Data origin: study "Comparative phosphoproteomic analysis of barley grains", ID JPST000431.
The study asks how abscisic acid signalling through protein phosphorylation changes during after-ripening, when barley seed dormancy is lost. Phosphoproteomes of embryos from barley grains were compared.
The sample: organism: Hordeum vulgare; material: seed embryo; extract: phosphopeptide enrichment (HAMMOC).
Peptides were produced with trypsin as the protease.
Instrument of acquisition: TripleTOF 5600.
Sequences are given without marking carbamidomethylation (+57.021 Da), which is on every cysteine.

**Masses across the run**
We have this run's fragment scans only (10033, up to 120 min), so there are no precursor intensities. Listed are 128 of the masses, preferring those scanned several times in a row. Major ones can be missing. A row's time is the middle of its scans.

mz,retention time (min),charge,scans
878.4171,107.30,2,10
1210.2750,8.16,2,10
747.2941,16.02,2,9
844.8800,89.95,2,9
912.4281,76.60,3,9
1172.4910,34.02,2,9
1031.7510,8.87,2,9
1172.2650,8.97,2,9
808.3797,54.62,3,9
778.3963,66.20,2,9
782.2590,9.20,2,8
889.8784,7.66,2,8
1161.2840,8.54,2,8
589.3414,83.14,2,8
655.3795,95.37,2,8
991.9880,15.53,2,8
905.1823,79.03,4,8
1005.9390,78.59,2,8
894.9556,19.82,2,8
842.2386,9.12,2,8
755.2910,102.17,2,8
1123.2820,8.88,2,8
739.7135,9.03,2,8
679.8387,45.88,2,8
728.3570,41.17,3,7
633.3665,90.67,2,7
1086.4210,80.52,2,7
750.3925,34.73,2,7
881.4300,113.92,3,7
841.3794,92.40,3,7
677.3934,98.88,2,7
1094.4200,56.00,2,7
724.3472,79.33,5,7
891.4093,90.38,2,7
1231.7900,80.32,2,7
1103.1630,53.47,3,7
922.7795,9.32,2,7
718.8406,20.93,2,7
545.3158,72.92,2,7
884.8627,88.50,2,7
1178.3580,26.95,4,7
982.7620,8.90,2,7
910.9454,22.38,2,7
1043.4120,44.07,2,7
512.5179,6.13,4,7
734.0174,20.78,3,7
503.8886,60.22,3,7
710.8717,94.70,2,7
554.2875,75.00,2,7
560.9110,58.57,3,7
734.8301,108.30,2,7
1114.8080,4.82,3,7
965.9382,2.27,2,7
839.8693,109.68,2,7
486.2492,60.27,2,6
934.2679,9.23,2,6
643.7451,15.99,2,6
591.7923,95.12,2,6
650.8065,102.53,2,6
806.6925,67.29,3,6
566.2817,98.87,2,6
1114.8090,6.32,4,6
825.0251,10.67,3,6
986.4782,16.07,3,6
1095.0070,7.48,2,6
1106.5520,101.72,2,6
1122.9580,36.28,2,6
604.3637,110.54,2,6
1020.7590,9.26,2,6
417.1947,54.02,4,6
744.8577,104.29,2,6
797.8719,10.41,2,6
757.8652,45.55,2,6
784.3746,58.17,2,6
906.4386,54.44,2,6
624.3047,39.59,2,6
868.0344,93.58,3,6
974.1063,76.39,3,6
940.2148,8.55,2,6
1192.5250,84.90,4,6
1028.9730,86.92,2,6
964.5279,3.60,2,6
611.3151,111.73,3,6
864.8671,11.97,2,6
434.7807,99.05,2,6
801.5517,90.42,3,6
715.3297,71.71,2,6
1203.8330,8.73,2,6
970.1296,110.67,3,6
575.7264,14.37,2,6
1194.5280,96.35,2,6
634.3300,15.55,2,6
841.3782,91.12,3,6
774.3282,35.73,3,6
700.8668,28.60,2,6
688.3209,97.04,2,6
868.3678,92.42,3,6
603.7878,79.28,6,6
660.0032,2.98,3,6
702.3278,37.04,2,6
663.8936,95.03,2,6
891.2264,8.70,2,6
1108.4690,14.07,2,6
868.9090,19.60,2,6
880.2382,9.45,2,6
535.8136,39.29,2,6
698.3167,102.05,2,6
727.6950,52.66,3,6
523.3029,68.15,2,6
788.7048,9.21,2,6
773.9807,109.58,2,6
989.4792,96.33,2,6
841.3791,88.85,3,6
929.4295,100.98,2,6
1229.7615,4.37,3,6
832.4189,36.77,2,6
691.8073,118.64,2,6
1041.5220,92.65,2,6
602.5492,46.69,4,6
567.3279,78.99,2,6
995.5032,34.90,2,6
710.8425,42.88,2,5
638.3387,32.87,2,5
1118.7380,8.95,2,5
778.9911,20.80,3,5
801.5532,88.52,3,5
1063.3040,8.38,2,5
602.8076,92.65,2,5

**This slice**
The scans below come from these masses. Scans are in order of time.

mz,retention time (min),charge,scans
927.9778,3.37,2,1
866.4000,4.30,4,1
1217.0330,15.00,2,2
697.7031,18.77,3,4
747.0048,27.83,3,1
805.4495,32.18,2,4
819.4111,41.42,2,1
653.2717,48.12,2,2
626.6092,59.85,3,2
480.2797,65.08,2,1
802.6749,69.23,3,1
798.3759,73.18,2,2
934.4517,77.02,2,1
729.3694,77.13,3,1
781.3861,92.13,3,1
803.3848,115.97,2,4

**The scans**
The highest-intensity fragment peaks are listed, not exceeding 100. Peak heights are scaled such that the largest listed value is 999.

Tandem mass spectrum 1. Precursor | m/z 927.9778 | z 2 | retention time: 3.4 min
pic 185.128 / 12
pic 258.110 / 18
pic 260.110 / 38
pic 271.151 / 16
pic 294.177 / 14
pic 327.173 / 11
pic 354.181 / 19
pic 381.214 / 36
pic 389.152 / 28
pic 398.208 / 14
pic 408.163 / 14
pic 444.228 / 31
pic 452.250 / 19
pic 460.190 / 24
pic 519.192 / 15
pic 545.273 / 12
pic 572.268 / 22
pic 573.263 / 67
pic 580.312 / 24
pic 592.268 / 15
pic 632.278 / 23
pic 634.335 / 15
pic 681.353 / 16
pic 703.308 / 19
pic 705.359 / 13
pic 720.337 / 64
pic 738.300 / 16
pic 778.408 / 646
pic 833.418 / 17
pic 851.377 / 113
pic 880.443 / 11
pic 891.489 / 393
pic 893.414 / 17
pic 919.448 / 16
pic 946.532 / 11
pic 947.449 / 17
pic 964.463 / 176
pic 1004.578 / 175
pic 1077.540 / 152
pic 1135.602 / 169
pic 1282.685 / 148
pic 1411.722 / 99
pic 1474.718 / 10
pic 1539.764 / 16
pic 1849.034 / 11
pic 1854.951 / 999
Assignment: LAMQEFMILPTGAASFK
Probability: 99%
Interpreted peaks: 1854.951 precursor | 778.408 y8 | 891.489 y9 | 964.463 b8 | 1004.578 y10 | 1135.602 y11 | 1077.540 b9 | 1282.685 y12 | 851.377 b7 | 1411.722 y13 | 573.263 b5 | 720.337 b6 | 381.214 y3 | 444.228 b4 | 580.312 y6 | 703.308 b6-17 | 452.250 y4 | 258.110 int. QE | 947.449 b8-17 | 919.448 precursor-17^2 | 681.353 y7 | 1539.764 y14 | 294.177 y2 | 185.128 b2 | 545.273 a5 | 1474.718 b14

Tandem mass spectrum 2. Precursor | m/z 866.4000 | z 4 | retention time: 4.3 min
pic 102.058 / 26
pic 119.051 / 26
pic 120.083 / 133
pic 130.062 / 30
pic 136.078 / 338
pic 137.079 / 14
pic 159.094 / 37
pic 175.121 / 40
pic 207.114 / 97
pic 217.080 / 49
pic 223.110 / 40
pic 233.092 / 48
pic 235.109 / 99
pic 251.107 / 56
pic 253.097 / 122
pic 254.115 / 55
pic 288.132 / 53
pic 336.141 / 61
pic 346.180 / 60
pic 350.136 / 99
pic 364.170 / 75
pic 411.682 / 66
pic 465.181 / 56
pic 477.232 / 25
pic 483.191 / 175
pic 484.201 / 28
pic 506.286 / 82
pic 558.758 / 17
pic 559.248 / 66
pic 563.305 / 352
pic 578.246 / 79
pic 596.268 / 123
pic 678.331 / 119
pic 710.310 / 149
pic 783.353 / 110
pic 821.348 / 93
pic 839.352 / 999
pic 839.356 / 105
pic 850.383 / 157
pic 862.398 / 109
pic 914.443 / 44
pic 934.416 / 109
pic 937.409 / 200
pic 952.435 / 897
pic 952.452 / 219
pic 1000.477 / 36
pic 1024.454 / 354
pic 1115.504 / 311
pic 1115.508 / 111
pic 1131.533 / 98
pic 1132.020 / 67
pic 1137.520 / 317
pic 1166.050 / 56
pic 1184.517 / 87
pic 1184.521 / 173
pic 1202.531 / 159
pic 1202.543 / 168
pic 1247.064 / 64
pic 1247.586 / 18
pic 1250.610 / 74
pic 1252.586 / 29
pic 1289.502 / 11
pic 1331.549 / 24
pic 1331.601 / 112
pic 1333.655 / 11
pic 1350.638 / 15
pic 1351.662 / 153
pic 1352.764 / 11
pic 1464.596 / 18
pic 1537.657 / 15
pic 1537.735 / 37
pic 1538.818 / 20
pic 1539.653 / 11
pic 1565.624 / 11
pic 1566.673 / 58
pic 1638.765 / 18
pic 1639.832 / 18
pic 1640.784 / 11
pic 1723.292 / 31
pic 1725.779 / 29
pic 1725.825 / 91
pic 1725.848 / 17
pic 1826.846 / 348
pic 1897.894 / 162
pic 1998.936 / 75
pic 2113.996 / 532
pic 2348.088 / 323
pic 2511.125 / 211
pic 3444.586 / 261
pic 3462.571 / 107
Assignment: DHTELNELYSFDTATSTWTLLSSGDDGPPHR
Probability: 95%
Interpreted peaks: 839.352 b7 | 952.435 b8 | 2113.996 y20 | 1024.454 y10 | 563.305 y5 | 1826.846 y17 | 136.078 immonium Y | 2348.088 y22 | 1137.520 y11 | 1115.504 b9 | 2511.125 y23 | 937.409 y9 | 483.191 b4 | 1184.521 b10-18 | 1897.894 y18 | 1202.531 b10 | 850.383 y8 | 1351.662 y13 | 710.310 b6 | 120.083 immonium F | 596.268 b5 | 253.097 b2 | 678.331 y6 | 1331.601 b11-18 | 783.353 b13^2 | 934.416 b8-18 | 3462.571 precursor | 235.109 int. SF | 350.136 int. SFD | 207.114 int. SF-28 | 821.348 b7-18 | 1725.825 y16 | 506.286 y4 | 578.246 b5-18 | 1998.936 y19 | 1250.610 y12 | 1247.064 y23-18^2 | 465.181 b4-18 | 1166.050 y22-17^2 | 288.132 int. TW | 217.080 int. DT | 233.092 b4-18^2 | 175.121 y1 | 159.094 immonium W | 1537.735 y14 | 1247.586 y23-17^2 | 1638.765 y15 | 1333.655 y13-18

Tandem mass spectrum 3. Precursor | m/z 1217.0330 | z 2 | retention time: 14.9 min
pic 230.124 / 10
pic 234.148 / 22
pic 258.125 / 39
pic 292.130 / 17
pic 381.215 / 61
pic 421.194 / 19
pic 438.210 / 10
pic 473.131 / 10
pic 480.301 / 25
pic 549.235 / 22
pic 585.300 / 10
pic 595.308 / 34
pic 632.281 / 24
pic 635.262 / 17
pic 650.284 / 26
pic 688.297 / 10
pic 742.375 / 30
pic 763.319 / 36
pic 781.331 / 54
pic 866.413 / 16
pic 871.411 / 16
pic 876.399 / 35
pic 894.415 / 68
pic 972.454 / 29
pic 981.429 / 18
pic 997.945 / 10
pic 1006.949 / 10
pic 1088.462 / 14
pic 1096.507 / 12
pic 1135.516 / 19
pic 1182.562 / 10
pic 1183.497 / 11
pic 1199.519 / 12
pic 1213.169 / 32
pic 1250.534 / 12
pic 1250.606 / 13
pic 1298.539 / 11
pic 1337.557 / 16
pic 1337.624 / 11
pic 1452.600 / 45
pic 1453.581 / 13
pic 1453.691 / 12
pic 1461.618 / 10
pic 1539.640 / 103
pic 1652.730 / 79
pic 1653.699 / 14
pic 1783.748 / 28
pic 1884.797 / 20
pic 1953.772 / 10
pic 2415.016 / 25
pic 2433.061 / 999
Assignment: AWYQTMISDSDYTEFDVFSK
Probability: 99%
Interpreted peaks: 1539.640 y13 | 1652.730 y14 | 894.415 b7 | 381.215 y3 | 781.331 b6 | 1452.600 y12 | 258.125 b2 | 763.319 b6-18 | 876.399 b7-18 | 595.308 y5 | 742.375 y6 | 972.454 y8 | 1783.748 y15 | 650.284 b5 | 632.281 b5-18 | 234.148 y2 | 549.235 b4 | 1884.797 y16 | 1135.516 y9 | 421.194 b3 | 981.429 b8 | 292.130 int. YQ | 866.413 a7 | 1337.557 y11 | 871.411 y7 | 1088.462 y18^2 | 1250.534 y10 | 1183.497 b10 | 1298.539 b11 | 1461.618 b12 | 1953.772 b16 | 230.124 a2 | 997.945 y17-18^2 | 1006.949 y17^2

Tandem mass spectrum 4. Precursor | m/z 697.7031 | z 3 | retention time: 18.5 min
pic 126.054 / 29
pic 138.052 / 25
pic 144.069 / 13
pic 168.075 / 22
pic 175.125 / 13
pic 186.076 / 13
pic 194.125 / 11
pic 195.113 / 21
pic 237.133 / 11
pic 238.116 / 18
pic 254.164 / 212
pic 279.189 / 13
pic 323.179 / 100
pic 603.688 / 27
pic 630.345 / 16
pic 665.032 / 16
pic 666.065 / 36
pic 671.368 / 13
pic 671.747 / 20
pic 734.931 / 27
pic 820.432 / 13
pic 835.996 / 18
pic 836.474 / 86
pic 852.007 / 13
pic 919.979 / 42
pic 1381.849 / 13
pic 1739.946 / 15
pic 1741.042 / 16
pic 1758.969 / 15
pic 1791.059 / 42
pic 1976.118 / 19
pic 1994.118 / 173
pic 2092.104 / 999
Assignment: no confident match

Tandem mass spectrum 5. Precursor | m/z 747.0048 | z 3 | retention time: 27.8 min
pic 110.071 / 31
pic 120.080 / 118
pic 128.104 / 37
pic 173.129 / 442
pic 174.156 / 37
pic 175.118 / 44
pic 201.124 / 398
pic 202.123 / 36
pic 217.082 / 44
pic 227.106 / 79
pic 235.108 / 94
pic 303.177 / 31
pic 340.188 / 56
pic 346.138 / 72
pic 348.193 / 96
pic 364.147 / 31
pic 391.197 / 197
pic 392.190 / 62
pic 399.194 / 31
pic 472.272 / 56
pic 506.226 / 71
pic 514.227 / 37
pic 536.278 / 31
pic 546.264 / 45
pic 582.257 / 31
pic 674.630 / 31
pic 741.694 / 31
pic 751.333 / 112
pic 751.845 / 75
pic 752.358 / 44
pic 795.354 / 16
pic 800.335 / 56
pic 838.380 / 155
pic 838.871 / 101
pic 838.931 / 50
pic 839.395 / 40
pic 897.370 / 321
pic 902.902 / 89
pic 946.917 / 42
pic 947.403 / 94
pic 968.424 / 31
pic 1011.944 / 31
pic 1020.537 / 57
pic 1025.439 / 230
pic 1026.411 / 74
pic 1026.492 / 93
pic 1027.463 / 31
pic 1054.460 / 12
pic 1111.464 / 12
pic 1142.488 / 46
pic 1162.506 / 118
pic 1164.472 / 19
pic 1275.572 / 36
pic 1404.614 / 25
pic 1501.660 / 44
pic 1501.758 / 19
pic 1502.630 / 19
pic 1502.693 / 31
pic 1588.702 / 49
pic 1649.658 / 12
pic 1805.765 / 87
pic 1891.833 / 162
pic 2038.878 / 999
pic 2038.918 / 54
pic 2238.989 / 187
Assignment: TVFSESSPELHGAPMYDSER
Probability: 99%
Interpreted peaks: 2038.878 y18 | 173.129 a2 | 201.124 b2 | 897.370 y7 | 1025.439 y9 | 391.197 y3 | 1891.833 y17 | 838.380 y15^2 | 120.080 immonium F | 1162.506 y10 | 751.333 y13^2 | 348.193 b3 | 235.108 int. FS | 902.902 y16^2 | 506.226 y4 | 800.335 y6 | 340.188 int. PEL | 1588.702 y14 | 546.264 b5-18 | 217.082 int. SE | 175.118 y1 | 1501.660 y13 | 1275.572 y11 | 110.071 immonium H | 968.424 y8 | 1404.614 y12

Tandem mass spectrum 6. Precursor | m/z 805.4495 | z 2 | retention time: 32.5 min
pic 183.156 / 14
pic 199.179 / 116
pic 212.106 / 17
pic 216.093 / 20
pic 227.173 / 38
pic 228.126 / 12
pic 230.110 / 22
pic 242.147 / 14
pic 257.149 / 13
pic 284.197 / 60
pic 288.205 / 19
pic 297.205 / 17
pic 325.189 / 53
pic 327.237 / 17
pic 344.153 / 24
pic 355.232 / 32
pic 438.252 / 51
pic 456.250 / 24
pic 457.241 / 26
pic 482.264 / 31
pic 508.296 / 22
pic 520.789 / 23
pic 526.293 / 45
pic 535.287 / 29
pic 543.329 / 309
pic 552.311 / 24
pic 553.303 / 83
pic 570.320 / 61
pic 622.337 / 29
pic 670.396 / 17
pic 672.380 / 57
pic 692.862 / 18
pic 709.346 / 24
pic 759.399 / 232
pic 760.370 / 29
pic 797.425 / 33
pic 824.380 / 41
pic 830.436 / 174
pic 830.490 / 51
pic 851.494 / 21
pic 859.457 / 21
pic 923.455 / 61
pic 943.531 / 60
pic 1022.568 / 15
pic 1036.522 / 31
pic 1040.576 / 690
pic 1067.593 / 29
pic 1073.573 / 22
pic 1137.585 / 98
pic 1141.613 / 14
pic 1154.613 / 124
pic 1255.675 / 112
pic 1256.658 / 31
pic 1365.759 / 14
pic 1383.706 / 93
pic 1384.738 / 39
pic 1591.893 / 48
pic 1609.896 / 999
Assignment: IIGATNPLASEPGTIR
Probability: 99%
Interpreted peaks: 1609.896 precursor | 1040.576 y10 | 543.329 y5 | 759.399 y7 | 830.436 y8 | 1154.613 y11 | 199.179 a2 | 1255.675 y12 | 1137.585 y11-17 | 1383.706 y14 | 553.303 b6-17 | 570.320 b6 | 284.197 b3 | 943.531 y9 | 672.380 y6 | 325.189 int. NPL | 526.293 y5-17 | 227.173 b2 | 355.232 b4 | 1067.593 b11 | 552.311 b6-18 | 520.789 y10^2 | 851.494 b9 | 288.205 y2 | 327.237 a4 | 1022.568 y10-18

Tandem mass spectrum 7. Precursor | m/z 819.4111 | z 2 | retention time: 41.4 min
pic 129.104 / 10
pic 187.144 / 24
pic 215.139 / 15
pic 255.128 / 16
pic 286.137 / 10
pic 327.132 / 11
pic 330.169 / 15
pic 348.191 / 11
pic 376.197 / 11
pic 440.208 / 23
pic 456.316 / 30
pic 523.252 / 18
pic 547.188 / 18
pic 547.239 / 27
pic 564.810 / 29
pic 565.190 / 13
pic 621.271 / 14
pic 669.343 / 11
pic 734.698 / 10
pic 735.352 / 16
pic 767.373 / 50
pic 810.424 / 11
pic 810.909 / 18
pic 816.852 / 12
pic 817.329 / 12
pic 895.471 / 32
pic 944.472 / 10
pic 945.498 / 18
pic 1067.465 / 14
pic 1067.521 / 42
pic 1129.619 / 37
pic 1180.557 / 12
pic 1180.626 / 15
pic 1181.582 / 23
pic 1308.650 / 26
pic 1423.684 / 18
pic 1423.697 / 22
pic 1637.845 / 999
Assignment: TLDGALGDKPFFGGDK
Probability: 90%
Interpreted peaks: 767.373 y7 | 1067.521 y10 | 895.471 y8 | 1308.650 y13 | 187.144 a2 | 440.208 b5-18 | 1423.684 y14 | 810.909 precursor-17^2 | 523.252 y5 | 330.169 b3 | 215.139 b2 | 129.104 y1-18

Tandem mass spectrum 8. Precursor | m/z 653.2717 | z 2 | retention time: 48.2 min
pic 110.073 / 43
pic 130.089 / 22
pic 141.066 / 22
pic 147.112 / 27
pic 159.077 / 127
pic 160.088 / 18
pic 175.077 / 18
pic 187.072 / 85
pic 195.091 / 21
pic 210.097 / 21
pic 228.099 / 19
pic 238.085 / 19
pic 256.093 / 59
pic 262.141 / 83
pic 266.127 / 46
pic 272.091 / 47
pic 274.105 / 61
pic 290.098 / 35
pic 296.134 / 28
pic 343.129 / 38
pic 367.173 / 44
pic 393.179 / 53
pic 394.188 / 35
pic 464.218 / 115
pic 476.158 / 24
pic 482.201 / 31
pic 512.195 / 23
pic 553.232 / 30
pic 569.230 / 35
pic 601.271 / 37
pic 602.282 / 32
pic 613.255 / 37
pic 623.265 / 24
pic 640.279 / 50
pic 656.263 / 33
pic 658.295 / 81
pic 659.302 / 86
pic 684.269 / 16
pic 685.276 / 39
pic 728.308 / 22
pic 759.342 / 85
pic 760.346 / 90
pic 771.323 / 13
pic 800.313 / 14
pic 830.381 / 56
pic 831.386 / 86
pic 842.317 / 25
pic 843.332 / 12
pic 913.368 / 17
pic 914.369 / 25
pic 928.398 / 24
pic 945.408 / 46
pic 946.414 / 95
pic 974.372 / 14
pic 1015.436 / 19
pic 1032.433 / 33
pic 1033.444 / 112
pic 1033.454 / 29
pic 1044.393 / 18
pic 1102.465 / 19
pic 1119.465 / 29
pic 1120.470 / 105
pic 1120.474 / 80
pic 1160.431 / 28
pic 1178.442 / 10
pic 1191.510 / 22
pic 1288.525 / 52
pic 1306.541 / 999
Assignment: DASSDATGHAMDK
Probability: 99%
Interpreted peaks: 159.077 a2 | 464.218 y4 | 187.072 b2 | 759.342 y7 | 262.141 y2 | 658.295 y6 | 274.105 b3 | 256.093 b3-18 | 830.381 y8 | 393.179 y3 | 640.279 y6-18 | 945.408 y9 | 367.173 int. ATGH | 110.073 immonium H | 343.129 b4-18 | 601.271 y5 | 290.098 int. SSD | 1032.433 y10 | 1119.465 y11 | 296.134 int. TGH | 147.112 y1 | 842.317 b9 | 476.158 b5 | 928.398 y9-17 | 1102.465 y11-17 | 1044.393 b11 | 913.368 b10

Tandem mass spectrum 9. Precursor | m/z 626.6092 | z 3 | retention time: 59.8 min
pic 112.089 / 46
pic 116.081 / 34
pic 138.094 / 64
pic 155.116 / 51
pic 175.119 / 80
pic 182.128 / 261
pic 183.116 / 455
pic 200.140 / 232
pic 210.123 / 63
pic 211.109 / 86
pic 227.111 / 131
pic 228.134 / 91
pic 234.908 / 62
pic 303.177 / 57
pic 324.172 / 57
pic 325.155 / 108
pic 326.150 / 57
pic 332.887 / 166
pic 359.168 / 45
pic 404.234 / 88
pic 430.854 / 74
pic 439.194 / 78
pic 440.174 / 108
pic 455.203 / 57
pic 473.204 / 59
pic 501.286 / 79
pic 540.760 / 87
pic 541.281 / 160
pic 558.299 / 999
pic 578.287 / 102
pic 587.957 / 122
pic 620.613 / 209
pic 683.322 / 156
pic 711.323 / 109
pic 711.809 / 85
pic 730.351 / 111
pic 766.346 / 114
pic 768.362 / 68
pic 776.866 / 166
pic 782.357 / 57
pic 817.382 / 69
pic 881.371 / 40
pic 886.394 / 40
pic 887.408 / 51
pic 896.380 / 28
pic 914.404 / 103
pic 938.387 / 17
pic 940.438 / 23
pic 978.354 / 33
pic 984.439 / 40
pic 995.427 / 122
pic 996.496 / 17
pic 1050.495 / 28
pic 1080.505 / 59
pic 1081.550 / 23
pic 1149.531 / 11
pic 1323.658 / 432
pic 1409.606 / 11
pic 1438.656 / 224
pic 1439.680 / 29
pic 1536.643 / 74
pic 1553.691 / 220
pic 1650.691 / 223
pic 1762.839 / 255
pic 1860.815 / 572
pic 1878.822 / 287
Assignment: QVNDSRPPS[Phospho]SGDGPTQR
Probability: 90%
Interpreted peaks: 558.299 y5 | 1323.658 y13-98 | 200.140 a2 | 1438.656 y14-98 | 1650.691 y15 | 620.613 precursor-18^3 | 776.866 y15-98^2 | 541.281 y5-17 | 683.322 b6-17 | 730.351 y7 | 711.323 y13^2 | 440.174 b4-17 | 325.155 b3-17 | 228.134 b2 | 540.760 y11-98^2 | 211.109 b2-17 | 175.119 y1 | 501.286 y4 | 439.194 b4-18 | 1536.643 y14 | 817.382 y8 | 210.123 b2-18 | 1080.505 y11-98 | 303.177 y2 | 324.172 b3-18 | 359.168 int. DSR | 886.394 y9-98 | 1050.495 b10-98

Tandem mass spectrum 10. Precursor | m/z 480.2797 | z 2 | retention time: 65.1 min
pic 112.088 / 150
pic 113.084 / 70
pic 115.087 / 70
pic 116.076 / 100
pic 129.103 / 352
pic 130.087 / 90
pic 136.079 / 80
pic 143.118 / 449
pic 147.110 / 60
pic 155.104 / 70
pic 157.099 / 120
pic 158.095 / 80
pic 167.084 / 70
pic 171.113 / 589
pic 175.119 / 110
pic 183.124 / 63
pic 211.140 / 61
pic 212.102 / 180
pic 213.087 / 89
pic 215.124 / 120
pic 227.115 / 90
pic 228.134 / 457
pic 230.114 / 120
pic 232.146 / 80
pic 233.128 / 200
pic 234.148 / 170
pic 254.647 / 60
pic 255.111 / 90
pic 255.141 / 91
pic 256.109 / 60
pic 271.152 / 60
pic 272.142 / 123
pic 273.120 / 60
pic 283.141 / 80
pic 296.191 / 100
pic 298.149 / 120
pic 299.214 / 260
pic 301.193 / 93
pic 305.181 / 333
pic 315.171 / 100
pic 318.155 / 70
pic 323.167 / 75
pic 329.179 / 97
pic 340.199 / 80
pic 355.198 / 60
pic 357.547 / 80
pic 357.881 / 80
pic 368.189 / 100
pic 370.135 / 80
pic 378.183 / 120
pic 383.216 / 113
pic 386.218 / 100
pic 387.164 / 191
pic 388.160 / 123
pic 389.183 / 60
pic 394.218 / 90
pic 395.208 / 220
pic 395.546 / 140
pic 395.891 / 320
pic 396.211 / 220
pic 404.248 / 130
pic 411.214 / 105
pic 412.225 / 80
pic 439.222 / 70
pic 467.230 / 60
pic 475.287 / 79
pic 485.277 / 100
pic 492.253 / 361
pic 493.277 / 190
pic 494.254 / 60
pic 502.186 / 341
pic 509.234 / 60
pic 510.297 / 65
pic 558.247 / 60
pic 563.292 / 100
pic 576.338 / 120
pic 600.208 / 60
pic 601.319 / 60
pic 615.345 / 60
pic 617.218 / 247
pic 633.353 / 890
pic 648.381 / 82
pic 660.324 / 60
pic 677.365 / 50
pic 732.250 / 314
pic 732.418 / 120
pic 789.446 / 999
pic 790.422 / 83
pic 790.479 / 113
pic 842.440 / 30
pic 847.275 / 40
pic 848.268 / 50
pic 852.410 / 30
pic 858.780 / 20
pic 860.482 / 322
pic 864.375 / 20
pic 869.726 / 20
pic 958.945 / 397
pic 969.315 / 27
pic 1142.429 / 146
Assignment: VAGVGTAVASK
Probability: 99%
Interpreted peaks: 789.446 y9 | 633.353 y7 | 171.113 b2 | 228.134 b3 | 143.118 a2 | 129.103 y1-18 | 305.181 y3 | 860.482 y10 | 212.102 int. GTA-18 | 234.148 y2 | 404.248 y4 | 732.418 y8 | 230.114 int. GTA | 576.338 y6 | 386.218 y9-18^2 | 485.277 b6 | 329.179 int. VGTA | 130.087 y1-17 | 475.287 y5 | 615.345 y7-18 | 147.110 y1
Likely interfering peptide: RDDDDDDRRPPAPYGR, 4+, precursor 479.72. Ions: 175.119 y1 | 387.164 b3 | 492.253 y4 | 502.186 b4 | 563.292 y5 | 617.218 b5

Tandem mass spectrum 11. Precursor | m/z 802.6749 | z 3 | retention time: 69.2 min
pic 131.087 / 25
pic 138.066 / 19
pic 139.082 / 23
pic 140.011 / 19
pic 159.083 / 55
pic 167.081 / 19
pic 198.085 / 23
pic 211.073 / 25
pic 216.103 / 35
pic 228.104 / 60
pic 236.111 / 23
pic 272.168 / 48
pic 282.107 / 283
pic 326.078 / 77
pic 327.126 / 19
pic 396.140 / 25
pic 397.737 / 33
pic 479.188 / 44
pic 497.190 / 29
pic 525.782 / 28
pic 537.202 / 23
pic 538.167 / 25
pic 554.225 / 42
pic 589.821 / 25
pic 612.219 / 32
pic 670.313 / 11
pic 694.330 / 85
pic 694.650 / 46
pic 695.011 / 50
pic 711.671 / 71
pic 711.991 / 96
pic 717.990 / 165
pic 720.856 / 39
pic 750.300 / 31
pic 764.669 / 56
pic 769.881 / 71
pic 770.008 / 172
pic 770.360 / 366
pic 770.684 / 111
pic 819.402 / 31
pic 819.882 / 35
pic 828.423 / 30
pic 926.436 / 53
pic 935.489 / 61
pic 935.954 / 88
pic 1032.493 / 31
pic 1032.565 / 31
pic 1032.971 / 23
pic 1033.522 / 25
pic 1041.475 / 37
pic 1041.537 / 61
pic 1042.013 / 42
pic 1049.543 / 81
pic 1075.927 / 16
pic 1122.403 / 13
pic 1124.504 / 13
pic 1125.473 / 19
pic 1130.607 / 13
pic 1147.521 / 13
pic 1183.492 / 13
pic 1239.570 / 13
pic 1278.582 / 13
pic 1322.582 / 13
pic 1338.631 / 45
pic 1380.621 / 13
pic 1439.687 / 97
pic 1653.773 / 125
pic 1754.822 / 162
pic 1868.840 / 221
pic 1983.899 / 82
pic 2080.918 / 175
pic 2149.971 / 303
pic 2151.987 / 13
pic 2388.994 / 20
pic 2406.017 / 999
Assignment: SAS[Phospho]PDNTDVTCEPTGHQTRPR
Probability: 55%
Alternatives: S[Phospho]ASPDNTDVTCEPTGHQTRPR (40%)
Too few site-determining ions to place the modification firmly.
Interpreted peaks, taking the likeliest candidate: 2406.017 precursor | 2149.971 y19-98 | 1868.840 y16 | 2080.918 y18 | 770.008 precursor-98^3 | 1754.822 y15 | 1653.773 y14 | 1439.687 y12 | 1983.899 y17 | 1049.543 y9 | 326.078 b3 | 769.881 y13^2 | 935.489 y8-17 | 926.436 y16-17^2 | 272.168 y2 | 1338.631 y11 | 554.225 b6-98

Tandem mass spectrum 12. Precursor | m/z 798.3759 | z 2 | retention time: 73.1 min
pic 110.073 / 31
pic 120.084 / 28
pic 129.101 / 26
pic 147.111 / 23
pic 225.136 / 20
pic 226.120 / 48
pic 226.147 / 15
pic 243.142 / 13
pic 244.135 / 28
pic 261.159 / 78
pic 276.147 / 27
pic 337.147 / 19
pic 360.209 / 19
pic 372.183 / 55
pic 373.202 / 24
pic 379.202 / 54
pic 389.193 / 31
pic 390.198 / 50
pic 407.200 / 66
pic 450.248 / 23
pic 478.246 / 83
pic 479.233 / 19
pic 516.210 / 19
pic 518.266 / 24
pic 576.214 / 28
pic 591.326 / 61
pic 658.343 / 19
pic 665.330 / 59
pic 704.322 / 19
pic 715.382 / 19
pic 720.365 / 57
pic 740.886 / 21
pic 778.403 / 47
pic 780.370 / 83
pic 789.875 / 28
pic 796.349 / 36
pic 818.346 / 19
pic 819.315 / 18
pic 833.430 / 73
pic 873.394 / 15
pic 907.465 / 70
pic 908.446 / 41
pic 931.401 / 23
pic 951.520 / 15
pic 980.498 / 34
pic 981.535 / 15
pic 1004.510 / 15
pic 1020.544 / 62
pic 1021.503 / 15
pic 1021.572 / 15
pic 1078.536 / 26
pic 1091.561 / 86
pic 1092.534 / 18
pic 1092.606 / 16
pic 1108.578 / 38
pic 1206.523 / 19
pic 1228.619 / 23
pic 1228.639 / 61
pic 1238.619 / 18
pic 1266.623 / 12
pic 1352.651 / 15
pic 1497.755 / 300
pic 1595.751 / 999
Assignment: S[Phospho]LSHALEIFQENK
Probability: 95%
Interpreted peaks: 1595.751 precursor | 1091.561 y9 | 478.246 b5-98 | 261.159 y2 | 907.465 y7 | 407.200 b4-98 | 1020.544 y8 | 1228.639 y10 | 591.326 b6-98 | 665.330 y5 | 720.365 b7-98 | 372.183 y3-18 | 390.198 y3 | 778.403 y6 | 1108.578 b10-98 | 110.073 immonium H | 789.875 precursor-17^2 | 120.084 immonium F | 244.135 y2-17 | 576.214 b5 | 518.266 y4 | 147.111 y1 | 658.343 y11^2 | 818.346 b7

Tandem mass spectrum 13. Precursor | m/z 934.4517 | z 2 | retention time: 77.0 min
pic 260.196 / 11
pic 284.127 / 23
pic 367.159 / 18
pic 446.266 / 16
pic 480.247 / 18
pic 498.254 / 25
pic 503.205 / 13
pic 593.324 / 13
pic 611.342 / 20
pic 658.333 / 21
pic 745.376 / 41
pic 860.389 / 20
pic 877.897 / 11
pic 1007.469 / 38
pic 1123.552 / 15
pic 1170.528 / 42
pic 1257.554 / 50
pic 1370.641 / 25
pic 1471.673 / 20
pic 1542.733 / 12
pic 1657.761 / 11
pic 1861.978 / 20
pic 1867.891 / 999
Assignment: LPDATLSYFDSPDGELK
Probability: 99%
Interpreted peaks: 1867.891 precursor | 1257.554 y11 | 1170.528 y10 | 745.376 y7 | 1007.469 y9 | 1370.641 y12 | 498.254 b5 | 658.333 y6 | 1471.673 y13 | 860.389 y8 | 611.342 b6 | 480.247 b5-18 | 446.266 y4 | 1123.552 b10 | 593.324 b6-18 | 1542.733 y14 | 877.897 y16^2 | 260.196 y2 | 1657.761 y15

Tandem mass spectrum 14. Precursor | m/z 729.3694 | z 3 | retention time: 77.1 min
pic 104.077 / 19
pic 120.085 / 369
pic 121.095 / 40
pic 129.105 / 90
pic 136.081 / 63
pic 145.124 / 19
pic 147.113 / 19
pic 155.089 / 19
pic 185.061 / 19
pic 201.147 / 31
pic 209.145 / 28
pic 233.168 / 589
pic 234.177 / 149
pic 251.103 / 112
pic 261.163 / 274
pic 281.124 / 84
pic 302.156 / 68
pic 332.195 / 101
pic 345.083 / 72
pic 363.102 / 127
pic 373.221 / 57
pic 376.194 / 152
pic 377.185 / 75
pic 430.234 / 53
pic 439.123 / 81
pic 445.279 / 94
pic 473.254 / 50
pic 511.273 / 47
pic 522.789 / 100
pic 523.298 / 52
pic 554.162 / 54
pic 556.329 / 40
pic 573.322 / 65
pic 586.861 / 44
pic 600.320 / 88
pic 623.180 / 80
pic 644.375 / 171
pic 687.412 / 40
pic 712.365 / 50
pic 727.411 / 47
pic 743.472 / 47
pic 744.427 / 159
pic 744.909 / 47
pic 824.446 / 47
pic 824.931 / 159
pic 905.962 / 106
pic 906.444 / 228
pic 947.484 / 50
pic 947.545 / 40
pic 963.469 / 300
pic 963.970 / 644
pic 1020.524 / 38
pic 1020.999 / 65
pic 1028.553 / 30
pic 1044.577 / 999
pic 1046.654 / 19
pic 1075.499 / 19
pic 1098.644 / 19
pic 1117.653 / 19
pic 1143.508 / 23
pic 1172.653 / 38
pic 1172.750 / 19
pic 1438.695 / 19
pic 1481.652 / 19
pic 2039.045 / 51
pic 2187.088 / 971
Assignment: FLDYCDSLKPGFVAQLNAK
Probability: 99%
Interpreted peaks: 1044.577 y10 | 963.970 y17^2+i | 233.168 a2 | 963.469 y17^2 | 261.163 b2 | 644.375 y6 | 744.427 y14^2 | 376.194 b3 | 905.962 y16^2 | 332.195 y3 | 522.789 y10^2 | 445.279 y4 | 600.320 int. PGFVAQ | 554.162 int. DYCD | 2039.045 y18 | 824.446 y15^2 | 947.545 y9 | 1020.524 b18^2 | 147.113 y1

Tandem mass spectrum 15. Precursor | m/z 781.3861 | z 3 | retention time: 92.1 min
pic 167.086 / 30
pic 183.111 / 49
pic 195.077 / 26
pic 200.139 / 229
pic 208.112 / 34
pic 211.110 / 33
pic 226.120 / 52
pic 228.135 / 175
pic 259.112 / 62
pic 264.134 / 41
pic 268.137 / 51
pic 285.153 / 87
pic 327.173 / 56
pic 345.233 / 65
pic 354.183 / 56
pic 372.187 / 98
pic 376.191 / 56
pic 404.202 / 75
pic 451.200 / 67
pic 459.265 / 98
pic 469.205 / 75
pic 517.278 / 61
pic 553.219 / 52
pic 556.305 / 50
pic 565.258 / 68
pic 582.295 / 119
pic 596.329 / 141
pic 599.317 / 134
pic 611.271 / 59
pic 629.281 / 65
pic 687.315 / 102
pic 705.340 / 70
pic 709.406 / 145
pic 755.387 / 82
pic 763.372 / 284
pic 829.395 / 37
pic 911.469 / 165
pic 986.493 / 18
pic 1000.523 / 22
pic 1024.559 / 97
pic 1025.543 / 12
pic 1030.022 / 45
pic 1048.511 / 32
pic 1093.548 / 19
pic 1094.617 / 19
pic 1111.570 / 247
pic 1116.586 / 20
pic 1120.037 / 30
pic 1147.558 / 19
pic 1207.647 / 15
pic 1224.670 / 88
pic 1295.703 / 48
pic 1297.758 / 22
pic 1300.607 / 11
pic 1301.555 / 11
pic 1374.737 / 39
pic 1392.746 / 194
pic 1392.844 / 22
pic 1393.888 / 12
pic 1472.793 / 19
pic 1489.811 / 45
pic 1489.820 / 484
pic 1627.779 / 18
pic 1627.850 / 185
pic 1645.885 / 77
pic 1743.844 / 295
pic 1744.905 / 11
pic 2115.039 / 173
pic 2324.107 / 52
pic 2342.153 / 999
Assignment: NLGSNISS[Phospho]PPALSLSDLHNLGR
Probability: 90%
Alternatives: NLGSNIS[Phospho]SPPALSLSDLHNLGR (5%)
Too few site-determining ions to place the modification firmly.
Interpreted peaks, taking the likeliest candidate: 2342.153 precursor | 1743.844 y16 | 1111.570 y10 | 200.139 a2 | 1392.746 y13 | 228.135 b2 | 2115.039 y20 | 911.469 y8 | 709.406 y6 | 596.329 y5 | 599.317 b6 | 582.295 b6-17 | 372.187 b4 | 459.265 y4 | 1024.559 y9 | 1224.670 y11 | 285.153 b3 | 1645.885 y16-98 | 469.205 b5-17 | 404.202 y7-17^2 | 354.183 b4-18 | 556.305 y10^2 | 1295.703 y12 | 1489.811 y14 | 1374.737 y13-18 | 211.110 b2-17 | 1472.793 y14-17 | 1207.647 y11-17 | 1300.607 b13-18 | 1301.555 b13-17

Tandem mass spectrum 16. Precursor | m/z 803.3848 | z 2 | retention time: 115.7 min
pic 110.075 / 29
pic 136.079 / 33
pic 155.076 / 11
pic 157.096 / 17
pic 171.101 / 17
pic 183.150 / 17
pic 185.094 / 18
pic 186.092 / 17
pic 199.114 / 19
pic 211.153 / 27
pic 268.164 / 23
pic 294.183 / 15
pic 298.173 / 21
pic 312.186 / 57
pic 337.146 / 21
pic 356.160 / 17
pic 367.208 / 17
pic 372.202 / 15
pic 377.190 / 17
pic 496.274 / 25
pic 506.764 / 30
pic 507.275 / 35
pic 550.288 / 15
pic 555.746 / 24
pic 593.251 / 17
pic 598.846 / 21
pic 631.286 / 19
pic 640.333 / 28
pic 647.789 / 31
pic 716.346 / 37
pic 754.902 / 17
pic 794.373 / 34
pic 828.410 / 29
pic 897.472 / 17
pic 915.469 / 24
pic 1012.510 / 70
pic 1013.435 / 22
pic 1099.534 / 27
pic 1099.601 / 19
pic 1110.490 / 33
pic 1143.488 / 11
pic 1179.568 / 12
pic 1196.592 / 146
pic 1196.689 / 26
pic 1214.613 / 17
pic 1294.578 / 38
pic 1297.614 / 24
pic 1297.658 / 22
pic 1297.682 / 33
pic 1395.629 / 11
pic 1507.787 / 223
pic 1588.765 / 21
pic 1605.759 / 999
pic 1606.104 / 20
Assignment: LPTPSPSLSQQQS[Phospho]R
Probability: 50%
Alternatives: LPTPSPS[Phospho]LSQQQSR (20%); LPTPSPSLS[Phospho]QQQSR (15%)
Too few site-determining ions to place the modification firmly.
Interpreted peaks, taking the likeliest candidate: 1605.759 precursor | 1196.592 y11-98 | 1012.510 y9-98 | 312.186 b3 | 1294.578 y11 | 794.373 precursor-18^2 | 1110.490 y9 | 647.789 y11^2 | 506.764 y9-98^2 | 1099.534 y10-98 | 496.274 b5 | 555.746 y9^2 | 915.469 y8-98 | 1297.658 y12-98 | 1013.435 y8 | 298.173 int. PSL | 183.150 a2 | 294.183 b3-18 | 372.202 y3-98 | 1395.629 y12

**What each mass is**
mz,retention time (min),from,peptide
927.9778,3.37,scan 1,LAMQEFMILPTGAASFK
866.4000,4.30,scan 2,DHTELNELYSFDTATSTWTLLSSGDDGPPHR
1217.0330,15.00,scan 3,AWYQTMISDSDYTEFDVFSK
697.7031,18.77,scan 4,unknown
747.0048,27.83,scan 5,TVFSESSPELHGAPMYDSER
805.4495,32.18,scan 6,IIGATNPLASEPGTIR
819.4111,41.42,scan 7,TLDGALGDKPFFGGDK
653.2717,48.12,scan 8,DASSDATGHAMDK
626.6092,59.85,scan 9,QVNDSRPPS[Phospho]SGDGPTQR
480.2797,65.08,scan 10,VAGVGTAVASK
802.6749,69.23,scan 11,SAS[Phospho]PDNTDVTCEPTGHQTRPR (site uncertain)
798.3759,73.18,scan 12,S[Phospho]LSHALEIFQENK
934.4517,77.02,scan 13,LPDATLSYFDSPDGELK
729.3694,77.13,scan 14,FLDYCDSLKPGFVAQLNAK
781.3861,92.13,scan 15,NLGSNISS[Phospho]PPALSLSDLHNLGR (site uncertain)
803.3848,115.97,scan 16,LPTPSPSLSQQQS[Phospho]R (site uncertain)